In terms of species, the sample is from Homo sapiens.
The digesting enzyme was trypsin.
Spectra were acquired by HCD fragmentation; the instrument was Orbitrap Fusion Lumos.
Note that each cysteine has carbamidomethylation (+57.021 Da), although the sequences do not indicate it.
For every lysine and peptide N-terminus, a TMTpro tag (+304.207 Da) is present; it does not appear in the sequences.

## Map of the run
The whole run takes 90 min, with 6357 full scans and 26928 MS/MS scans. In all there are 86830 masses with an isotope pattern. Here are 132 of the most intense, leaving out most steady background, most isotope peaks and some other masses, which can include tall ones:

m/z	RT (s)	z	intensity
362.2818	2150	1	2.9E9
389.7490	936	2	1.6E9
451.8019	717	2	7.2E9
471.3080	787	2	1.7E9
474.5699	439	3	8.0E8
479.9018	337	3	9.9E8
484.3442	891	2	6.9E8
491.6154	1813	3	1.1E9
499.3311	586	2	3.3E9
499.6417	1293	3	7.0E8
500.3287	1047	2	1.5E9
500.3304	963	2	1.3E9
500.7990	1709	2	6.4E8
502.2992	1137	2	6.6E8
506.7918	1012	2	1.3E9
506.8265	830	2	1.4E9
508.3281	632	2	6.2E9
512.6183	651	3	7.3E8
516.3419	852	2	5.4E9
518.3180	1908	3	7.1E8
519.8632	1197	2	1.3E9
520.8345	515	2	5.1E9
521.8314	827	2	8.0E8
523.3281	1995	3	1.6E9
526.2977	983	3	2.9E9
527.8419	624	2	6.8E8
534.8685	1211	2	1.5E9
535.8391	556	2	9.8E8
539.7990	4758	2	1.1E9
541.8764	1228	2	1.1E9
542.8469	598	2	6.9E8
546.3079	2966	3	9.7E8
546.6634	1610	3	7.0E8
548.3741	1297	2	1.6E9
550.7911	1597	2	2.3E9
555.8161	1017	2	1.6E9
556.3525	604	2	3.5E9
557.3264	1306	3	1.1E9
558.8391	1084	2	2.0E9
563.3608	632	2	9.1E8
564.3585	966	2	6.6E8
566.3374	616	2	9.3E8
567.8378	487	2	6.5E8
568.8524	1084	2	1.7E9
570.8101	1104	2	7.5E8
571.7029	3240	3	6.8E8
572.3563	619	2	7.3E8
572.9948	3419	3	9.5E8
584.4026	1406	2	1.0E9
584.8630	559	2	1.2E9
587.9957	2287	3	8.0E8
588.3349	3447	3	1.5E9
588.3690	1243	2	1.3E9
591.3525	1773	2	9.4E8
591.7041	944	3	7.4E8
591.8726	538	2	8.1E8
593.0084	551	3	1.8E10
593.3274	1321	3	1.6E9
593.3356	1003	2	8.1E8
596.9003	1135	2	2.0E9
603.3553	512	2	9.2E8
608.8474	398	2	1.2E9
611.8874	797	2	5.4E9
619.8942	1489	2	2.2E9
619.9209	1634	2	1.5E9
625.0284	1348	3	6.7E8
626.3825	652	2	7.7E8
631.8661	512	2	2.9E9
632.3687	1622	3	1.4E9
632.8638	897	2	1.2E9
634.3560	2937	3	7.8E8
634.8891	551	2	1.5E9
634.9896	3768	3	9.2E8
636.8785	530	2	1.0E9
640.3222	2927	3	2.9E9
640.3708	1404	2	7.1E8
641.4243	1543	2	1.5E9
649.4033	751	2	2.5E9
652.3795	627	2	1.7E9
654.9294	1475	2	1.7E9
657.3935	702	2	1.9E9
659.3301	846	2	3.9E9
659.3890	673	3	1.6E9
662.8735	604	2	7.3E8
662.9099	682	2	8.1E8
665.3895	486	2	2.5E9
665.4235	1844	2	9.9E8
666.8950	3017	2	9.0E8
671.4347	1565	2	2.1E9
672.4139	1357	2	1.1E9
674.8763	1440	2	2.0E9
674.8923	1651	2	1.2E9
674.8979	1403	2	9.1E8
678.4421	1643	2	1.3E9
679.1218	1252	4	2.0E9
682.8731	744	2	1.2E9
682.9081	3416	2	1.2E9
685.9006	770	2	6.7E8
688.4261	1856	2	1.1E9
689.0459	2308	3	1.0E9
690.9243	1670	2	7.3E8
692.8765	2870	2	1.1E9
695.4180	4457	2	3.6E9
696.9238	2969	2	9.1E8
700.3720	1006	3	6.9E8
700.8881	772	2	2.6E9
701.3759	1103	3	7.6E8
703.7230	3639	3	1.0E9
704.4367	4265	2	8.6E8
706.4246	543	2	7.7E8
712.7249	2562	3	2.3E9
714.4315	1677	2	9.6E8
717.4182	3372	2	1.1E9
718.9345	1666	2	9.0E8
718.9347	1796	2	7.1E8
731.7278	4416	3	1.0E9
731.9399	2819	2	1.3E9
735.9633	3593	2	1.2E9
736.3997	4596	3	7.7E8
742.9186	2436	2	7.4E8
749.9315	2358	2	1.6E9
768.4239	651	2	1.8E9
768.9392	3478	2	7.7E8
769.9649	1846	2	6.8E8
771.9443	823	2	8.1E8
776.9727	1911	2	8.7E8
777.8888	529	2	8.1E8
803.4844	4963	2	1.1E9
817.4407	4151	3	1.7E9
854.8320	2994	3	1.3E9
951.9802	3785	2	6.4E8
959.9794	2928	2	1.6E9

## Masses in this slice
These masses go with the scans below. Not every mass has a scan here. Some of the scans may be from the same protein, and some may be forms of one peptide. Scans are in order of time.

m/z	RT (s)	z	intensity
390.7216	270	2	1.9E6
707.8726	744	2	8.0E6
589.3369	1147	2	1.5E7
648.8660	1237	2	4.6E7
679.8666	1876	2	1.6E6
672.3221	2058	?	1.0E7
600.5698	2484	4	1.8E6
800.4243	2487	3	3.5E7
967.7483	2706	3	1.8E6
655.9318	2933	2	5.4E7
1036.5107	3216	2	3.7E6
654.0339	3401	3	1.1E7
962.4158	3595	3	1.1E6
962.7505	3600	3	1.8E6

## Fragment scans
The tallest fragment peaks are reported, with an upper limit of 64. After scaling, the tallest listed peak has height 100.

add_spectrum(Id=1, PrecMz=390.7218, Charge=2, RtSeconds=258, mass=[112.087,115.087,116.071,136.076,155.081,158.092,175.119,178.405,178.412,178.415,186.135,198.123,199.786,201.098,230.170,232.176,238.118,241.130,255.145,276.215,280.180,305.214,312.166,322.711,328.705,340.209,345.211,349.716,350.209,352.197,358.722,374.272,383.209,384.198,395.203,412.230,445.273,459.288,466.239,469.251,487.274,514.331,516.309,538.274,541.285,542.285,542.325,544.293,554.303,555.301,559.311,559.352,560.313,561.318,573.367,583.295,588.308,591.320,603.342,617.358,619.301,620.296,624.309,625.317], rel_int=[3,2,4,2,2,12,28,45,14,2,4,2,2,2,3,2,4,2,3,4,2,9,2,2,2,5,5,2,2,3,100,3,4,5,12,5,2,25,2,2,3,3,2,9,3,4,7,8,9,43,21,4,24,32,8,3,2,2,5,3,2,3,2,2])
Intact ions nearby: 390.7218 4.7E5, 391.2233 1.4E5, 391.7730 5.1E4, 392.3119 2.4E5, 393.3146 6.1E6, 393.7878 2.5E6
Ions assigned: no assignments
Peptide candidates: none found

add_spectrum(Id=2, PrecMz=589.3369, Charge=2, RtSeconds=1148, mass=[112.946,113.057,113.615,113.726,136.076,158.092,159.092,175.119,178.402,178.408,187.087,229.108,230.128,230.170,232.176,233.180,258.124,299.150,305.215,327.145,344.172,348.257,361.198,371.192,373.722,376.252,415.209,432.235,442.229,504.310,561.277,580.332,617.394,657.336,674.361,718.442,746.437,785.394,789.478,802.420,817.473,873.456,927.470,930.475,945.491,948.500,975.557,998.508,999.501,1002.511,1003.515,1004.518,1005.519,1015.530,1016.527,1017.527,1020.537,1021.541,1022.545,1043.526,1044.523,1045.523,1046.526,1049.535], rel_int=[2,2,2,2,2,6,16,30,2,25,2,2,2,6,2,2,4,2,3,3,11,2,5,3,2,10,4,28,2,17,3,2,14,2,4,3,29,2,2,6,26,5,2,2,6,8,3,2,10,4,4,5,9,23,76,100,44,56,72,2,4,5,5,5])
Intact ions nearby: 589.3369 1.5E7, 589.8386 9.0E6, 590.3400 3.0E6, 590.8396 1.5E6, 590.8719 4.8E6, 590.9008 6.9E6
Ions assigned:
- 158.092: y1-NH3
- 159.092: imm(W)
- 175.119: y1
- 305.215: cleaved tag
- 344.172: y2-NH3
- 348.257: a1
- 361.198: y2
- 371.192: internal-QLE
- 376.252: b1
- 415.209: y3-NH3
- 432.235: y3
- 442.229: internal-QLEA
- 504.310: b2
- 561.277: y4
- 580.332: precursor-H2O^2
- 617.394: b3
- 657.336: y5-NH3
- 674.361: y5
- 718.442: a4
- 746.437: b4
- 785.394: y6-NH3
- 789.478: a5
- 802.420: y6
- 817.473: b5
Peptide candidates: {"AQLEAWR": "99%"}
Protein: TRIO and F-actin-binding protein (TRIOBP, Q9H2D6)

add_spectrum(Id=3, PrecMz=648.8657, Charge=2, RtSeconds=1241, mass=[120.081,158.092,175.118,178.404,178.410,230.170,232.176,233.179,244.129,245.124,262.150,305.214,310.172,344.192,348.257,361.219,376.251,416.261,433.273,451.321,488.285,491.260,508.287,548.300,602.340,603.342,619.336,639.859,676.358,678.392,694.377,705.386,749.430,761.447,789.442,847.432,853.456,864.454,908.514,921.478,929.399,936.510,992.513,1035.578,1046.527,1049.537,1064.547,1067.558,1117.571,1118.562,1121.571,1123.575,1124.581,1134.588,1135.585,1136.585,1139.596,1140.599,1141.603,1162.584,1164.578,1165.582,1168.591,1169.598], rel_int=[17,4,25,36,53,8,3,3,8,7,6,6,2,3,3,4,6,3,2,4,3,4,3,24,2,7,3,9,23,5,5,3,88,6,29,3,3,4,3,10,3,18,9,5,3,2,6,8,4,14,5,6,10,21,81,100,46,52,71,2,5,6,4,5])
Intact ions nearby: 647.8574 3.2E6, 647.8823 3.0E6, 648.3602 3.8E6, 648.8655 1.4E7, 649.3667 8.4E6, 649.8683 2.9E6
Ions assigned:
- 120.081: imm(F)
- 158.092: y1-NH3
- 175.118: y1
- 245.124: y2-NH3
- 262.150: y2
- 305.214: cleaved tag
- 344.192: y3-NH3
- 348.257: a1
- 361.219: y3
- 376.251: b1
- 433.273: b2
- 491.260: y4-NH3
- 508.287: y4
- 548.300: b3
- 619.336: b4
- 639.859: precursor-H2O^2
- 676.358: b5
- 678.392: y6
- 749.430: y7
- 761.447: a6
- 789.442: b6
- 847.432: y8-NH3
- 864.454: y8
- 908.514: a7
- 921.478: y9
- 936.510: b7
- 1035.578: b8
Peptide candidates: {"AGDAGIFVSR": "99%"}
Protein: Protein scribble homolog (SCRIB, Q14160)

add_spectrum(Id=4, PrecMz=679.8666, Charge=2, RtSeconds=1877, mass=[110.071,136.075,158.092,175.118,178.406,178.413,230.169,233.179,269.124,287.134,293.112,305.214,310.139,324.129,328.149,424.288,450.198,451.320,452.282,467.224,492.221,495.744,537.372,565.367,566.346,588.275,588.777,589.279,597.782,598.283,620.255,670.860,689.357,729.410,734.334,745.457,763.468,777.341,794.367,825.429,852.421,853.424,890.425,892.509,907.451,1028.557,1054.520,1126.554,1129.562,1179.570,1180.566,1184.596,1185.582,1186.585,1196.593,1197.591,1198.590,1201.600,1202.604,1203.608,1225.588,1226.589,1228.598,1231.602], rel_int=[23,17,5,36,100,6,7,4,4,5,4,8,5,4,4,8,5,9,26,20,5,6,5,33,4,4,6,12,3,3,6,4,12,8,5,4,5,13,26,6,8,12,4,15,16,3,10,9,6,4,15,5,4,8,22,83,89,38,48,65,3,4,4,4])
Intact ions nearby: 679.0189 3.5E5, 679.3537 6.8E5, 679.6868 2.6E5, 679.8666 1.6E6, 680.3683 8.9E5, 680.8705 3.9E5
Ions assigned:
- 136.075: imm(Y)
- 158.092: y1-NH3
- 175.118: y1
- 287.134: y2-NH3
- 305.214: cleaved tag
- 310.139: internal-PTE-H2O
- 328.149: internal-PTE
- 424.288: a1
- 450.198: y3-NH3
- 452.282: b1
- 467.224: y3
- 537.372: a2
- 565.367: b2
- 620.255: internal-PTEYE
- 670.860: precursor-H2O^2
- 745.457: b4-H2O
- 763.468: b4
- 777.341: y6-NH3
- 794.367: y6
- 890.425: y7-NH3
- 892.509: b5
- 907.451: y7
Peptide candidates: {"FLPTEYER": "99%"}
Protein: Formin-like protein 1 (FMNL1, O95466)

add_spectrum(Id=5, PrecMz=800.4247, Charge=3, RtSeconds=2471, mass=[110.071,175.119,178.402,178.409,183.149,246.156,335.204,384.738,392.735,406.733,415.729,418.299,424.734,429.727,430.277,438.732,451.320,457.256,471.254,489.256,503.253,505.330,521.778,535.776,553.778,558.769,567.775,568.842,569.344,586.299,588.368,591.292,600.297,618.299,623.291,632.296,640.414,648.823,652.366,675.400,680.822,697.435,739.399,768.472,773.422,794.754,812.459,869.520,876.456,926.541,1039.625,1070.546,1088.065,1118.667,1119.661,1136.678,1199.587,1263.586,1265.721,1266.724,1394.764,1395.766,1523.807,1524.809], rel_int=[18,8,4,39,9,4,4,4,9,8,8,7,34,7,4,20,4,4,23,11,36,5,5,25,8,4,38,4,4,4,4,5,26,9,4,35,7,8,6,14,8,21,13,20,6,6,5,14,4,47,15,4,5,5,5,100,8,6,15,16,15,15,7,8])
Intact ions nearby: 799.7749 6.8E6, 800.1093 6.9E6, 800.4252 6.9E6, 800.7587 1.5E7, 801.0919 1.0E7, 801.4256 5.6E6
Ions assigned:
- 110.071: imm(H)
- 175.119: y1
- 246.156: y2
- 384.738: y8^2
- 418.299: b1
- 429.727: b5-H2O^2
- 430.277: y4
- 438.732: b5^2
- 503.253: b6^2
- 505.330: b2
- 558.769: b7-H2O^2
- 567.775: b7^2
- 568.842: y12^2
- 569.344: y12^2 isotope
- 588.368: b3-CH4SO
- 623.291: b8-H2O^2
- 632.296: b8^2
- 640.414: y6
- 652.366: b3
- 675.400: b4-CH4SO
- 680.822: b9^2
- 697.435: y7
- 739.399: b4
- 768.472: y8
- 794.754: precursor-NH3^3
- 812.459: b5-CH4SO
- 869.520: y9
- 876.456: b5
- 926.541: y10
- 1039.625: y11
- 1070.546: b7-CH4SO
- 1118.667: y12-H2O
- 1119.661: y12-NH3
- 1136.678: y12
- 1199.587: b8-CH4SO
- 1263.586: b8
- 1265.721: y13
- 1266.724: y13 isotope
- 1394.764: y14
- 1395.766: y14 isotope
- 1523.807: y15
- 1524.809: y15 isotope
Peptide candidates: {"ISM(+15.99)SHEEEPLGTAGPLALAR": "99%"}
Protein: Mannose-1-phosphate guanylyltransferase catalytic subunit beta (GMPPB, Q9Y5P6)

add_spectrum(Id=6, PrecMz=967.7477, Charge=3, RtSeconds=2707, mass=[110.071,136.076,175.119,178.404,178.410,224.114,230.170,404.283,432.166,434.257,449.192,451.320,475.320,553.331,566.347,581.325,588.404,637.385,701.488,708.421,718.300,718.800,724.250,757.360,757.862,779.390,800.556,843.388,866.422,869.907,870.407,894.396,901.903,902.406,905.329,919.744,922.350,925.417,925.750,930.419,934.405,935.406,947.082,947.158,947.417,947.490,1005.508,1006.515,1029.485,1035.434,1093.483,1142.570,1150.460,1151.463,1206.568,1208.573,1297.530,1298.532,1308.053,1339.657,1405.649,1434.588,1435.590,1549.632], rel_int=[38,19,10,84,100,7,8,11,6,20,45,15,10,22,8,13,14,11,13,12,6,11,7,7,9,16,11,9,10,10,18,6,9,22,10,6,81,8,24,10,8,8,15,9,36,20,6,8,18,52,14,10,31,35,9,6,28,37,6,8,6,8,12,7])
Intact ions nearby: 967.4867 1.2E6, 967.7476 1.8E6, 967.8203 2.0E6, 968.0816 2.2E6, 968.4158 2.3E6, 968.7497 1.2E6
Ions assigned:
- 110.071: imm(H)
- 136.076: imm(Y)
- 175.119: y1
- 432.166: y3-NH3
- 434.257: b1
- 449.192: y3
- 553.331: a2
- 581.325: b2
- 724.250: y5
- 779.390: b4-CH4SO
- 843.388: b4
- 866.422: b5-CH4SO
- 905.329: y7-NH3
- 922.350: y7
- 930.419: b5
- 1029.485: b6-CH4SO
- 1035.434: y8
- 1093.483: b6
- 1142.570: b7-CH4SO
- 1150.460: y9
- 1151.463: y9 isotope
- 1206.568: b7
- 1297.530: y10
- 1298.532: y10 isotope
- 1434.588: y11
- 1435.590: y11 isotope
Peptide candidates: {"EFM(+15.99)DSYLM(+15.99)NHFDLPTCDNCR": "99%"}
Protein: DNA repair protein complementing XP-A cells (XPA, P23025)

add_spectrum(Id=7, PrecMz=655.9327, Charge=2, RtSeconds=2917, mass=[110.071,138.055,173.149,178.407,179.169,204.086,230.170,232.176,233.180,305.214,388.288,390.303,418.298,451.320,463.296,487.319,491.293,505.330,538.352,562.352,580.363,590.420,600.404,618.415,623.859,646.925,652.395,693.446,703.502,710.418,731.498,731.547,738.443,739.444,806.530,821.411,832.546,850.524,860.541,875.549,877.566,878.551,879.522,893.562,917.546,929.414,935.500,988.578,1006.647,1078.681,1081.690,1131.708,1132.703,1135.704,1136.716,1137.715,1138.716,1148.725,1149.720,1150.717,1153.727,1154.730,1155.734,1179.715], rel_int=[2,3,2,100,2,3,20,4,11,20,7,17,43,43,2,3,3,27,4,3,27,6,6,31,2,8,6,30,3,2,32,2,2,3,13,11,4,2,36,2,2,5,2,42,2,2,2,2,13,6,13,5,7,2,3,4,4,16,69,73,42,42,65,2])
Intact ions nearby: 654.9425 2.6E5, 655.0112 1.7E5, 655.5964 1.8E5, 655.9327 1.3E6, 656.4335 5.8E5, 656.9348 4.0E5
Ions assigned: no assignments
Peptide candidates: not identified

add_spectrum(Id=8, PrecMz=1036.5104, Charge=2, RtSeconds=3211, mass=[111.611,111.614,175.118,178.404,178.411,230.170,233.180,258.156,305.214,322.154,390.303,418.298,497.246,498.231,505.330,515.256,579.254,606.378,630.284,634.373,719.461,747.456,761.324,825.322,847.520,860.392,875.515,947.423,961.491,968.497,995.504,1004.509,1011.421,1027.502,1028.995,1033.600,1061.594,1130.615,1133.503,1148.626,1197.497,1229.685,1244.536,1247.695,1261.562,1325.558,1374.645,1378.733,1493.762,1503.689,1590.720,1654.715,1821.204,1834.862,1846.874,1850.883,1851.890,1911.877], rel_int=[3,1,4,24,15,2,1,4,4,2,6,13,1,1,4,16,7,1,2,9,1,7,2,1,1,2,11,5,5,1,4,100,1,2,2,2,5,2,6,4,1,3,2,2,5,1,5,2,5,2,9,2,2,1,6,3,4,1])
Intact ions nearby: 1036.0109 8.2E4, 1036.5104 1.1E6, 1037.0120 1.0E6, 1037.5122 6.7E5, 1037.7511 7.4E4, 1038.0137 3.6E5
Ions assigned:
- 175.118: y1
- 258.156: y2-CH4SO
- 305.214: cleaved tag
- 322.154: y2
- 390.303: a1
- 418.298: b1
- 505.330: b2
- 515.256: y4-CH4SO
- 579.254: y4
- 606.378: a3
- 630.284: y5-CH4SO
- 634.373: b3
- 719.461: a4
- 747.456: b4
- 761.324: y6-CH4SO
- 825.322: y6
- 847.520: a5
- 860.392: y7-CH4SO
- 875.515: b5
- 947.423: y8-CH4SO
- 1004.509: precursor-CH4SO^2
- 1011.421: y8
- 1027.502: precursor-H2O^2
- 1033.600: a6
- 1061.594: b6
- 1130.615: b7-H2O
- 1133.503: y9-CH4SO
- 1148.626: b7
- 1197.497: y9
- 1229.685: b8-H2O
- 1247.695: b8
- 1261.562: y10-CH4SO
- 1325.558: y10
- 1374.645: y11-CH4SO
- 1378.733: b9
- 1493.762: b10
- 1503.689: y12-CH4SO
- 1590.720: y13-CH4SO
- 1654.715: y13
Peptide candidates: {"ISELQWSVMDQEM(+15.99)R": "99%"}
Protein: Mitotic spindle assembly checkpoint protein MAD1 (MAD1L1, Q9Y6D9)

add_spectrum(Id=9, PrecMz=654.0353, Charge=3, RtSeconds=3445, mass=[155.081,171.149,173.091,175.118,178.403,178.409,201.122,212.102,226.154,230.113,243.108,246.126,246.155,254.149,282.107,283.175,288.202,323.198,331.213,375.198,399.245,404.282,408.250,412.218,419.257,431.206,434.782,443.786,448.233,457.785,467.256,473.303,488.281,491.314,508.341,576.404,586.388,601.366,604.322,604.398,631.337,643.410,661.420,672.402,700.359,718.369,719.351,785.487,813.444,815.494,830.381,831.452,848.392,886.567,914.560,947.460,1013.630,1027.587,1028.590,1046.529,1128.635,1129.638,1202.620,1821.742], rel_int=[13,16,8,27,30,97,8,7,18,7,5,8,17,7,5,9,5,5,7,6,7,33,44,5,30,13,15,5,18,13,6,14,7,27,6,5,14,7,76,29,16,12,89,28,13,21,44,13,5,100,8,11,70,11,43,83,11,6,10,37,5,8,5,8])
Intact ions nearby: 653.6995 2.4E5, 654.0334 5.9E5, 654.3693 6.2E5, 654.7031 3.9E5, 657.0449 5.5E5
Ions assigned:
- 155.081: internal-GP
- 175.118: y1
- 201.122: internal-SL
- 212.102: internal-GPG
- 254.149: internal-PGV
- 288.202: y2
- 404.282: b1
- 431.206: y3-NH3
- 448.233: y3
- 473.303: b2-H2O
- 491.314: b2
- 576.404: a3
- 586.388: b3-H2O
- 604.322: y5
- 604.398: b3
- 643.410: b4-H2O
- 661.420: b4
- 719.351: y6
- 815.494: b6
- 830.381: y7-H2O
- 848.392: y7
- 886.567: a7
- 914.560: b7
- 947.460: y8
- 1013.630: b8
- 1046.529: y9
- 1202.620: y11
Peptide candidates: {"VSLGPGVVVEDGVCIR": "99%"}
Protein: Mannose-1-phosphate guanylyltransferase catalytic subunit beta (GMPPB, Q9Y5P6)

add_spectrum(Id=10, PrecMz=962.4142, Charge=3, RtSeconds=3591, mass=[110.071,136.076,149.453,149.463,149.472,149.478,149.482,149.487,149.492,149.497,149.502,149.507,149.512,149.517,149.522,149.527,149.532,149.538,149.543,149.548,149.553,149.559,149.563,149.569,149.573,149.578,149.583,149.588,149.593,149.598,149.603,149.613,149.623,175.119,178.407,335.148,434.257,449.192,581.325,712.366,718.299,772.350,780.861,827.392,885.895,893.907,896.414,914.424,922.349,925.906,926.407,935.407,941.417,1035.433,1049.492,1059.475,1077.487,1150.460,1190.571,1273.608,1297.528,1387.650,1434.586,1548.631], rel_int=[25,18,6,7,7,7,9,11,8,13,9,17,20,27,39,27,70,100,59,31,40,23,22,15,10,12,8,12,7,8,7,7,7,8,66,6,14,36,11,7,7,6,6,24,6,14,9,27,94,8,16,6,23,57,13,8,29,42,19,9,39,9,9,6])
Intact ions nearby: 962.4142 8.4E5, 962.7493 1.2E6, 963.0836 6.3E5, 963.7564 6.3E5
Against scan 6, the neutral mass is about 16.00 Da lighter. Recurring here: that scan's b2, y1, y3, y7, y8, y9, y10 and y11. Moved by the same mass: that scan's b4 to 827.392, b5 to 914.424, b6 to 1077.487, b7 to 1190.571.
Ions assigned:
- 110.071: imm(H)
- 136.076: imm(Y)
- 175.119: y1
- 335.148: y2
- 434.257: b1
- 449.192: y3
- 581.325: b2
- 712.366: b3
- 827.392: b4
- 896.414: b5-H2O
- 914.424: b5
- 922.349: y7
- 925.906: b12^2
- 926.407: b12^2 isotope
- 1035.433: y8
- 1049.492: a6
- 1059.475: b6-H2O
- 1077.487: b6
- 1150.460: y9
- 1190.571: b7
- 1273.608: b8-CH4SO
- 1297.528: y10
- 1387.650: b9-CH4SO
- 1434.586: y11
- 1548.631: y12
Peptide candidates: {"EFMDSYLM(+15.99)NHFDLPTCDNCR": "99%"}
Protein: DNA repair protein complementing XP-A cells (XPA, P23025)

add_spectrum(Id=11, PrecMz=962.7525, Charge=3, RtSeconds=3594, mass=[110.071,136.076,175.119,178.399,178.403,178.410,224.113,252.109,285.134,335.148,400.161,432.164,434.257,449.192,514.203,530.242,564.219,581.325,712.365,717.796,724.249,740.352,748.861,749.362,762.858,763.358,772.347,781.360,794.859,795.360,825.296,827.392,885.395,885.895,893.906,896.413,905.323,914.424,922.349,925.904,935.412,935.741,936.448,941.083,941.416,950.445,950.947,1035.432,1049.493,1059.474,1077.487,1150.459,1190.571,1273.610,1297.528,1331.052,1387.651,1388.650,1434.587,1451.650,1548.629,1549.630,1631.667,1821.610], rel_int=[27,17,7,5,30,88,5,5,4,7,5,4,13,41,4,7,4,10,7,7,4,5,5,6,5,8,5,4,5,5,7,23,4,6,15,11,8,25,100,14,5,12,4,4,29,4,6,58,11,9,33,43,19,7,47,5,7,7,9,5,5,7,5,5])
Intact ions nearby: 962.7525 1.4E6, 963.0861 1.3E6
Ions assigned:
- 110.071: imm(H)
- 136.076: imm(Y)
- 175.119: y1
- 224.113: internal-NH-CO
- 252.109: internal-NH
- 285.134: internal-HF
- 335.148: y2
- 400.161: internal-HFD
- 432.164: y3-NH3
- 434.257: b1
- 449.192: y3
- 514.203: internal-NHFD
- 564.219: y4
- 581.325: b2
- 712.365: b3
- 717.796: y11^2
- 724.249: y5
- 794.859: b10^2
- 795.360: b10^2 isotope
- 825.296: y6
- 827.392: b4
- 896.413: b5-H2O
- 905.323: y7-NH3
- 914.424: b5
- 922.349: y7
- 925.904: b12^2
- 941.083: precursor-CH4SO^3
- 941.416: precursor-CH4SO^3 isotope
- 1035.432: y8
- 1049.493: a6
- 1059.474: b6-H2O
- 1077.487: b6
- 1150.459: y9
- 1190.571: b7
- 1273.610: b8-CH4SO
- 1297.528: y10
- 1387.651: b9-CH4SO
- 1388.650: b9-CH4SO isotope
- 1434.587: y11
- 1451.650: b9
- 1548.629: y12
- 1549.630: y12 isotope
- 1631.667: y13-CH4SO
Peptide candidates: {"EFMDSYLM(+15.99)NHFDLPTCDNCR with an M+1 precursor": "99%"}
Protein: DNA repair protein complementing XP-A cells (XPA, P23025)

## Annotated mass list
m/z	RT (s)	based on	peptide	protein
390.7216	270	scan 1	no label	-
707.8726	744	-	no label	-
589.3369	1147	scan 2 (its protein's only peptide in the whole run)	AQLEAWR	TRIOBP (rests on one peptide)
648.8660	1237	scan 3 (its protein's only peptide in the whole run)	AGDAGIFVSR	SCRIB (rests on one peptide)
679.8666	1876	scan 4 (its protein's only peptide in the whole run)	FLPTEYER	FMNL1 (rests on one peptide)
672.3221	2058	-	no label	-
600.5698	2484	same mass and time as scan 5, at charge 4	ISM(+15.99)SHEEEPLGTAGPLALAR	GMPPB
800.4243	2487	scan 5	ISM(+15.99)SHEEEPLGTAGPLALAR	GMPPB
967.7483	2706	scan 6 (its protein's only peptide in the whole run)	EFM(+15.99)DSYLM(+15.99)NHFDLPTCDNCR	XPA (rests on one peptide)
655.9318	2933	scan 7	no label	-
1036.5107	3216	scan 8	ISELQWSVMDQEM(+15.99)R	MAD1L1
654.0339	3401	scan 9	VSLGPGVVVEDGVCIR	GMPPB
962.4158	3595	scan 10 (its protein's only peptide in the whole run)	EFMDSYLM(+15.99)NHFDLPTCDNCR	XPA (rests on one peptide)
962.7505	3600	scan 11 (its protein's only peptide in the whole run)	EFMDSYLM(+15.99)NHFDLPTCDNCR with an M+1 precursor	XPA (rests on one peptide)

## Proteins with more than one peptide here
- Scans 5 and 9: 2 peptides of Mannose-1-phosphate guanylyltransferase catalytic subunit beta (GMPPB, Q9Y5P6). These scans cover residues 75-94 and 272-287 of its 360 residues.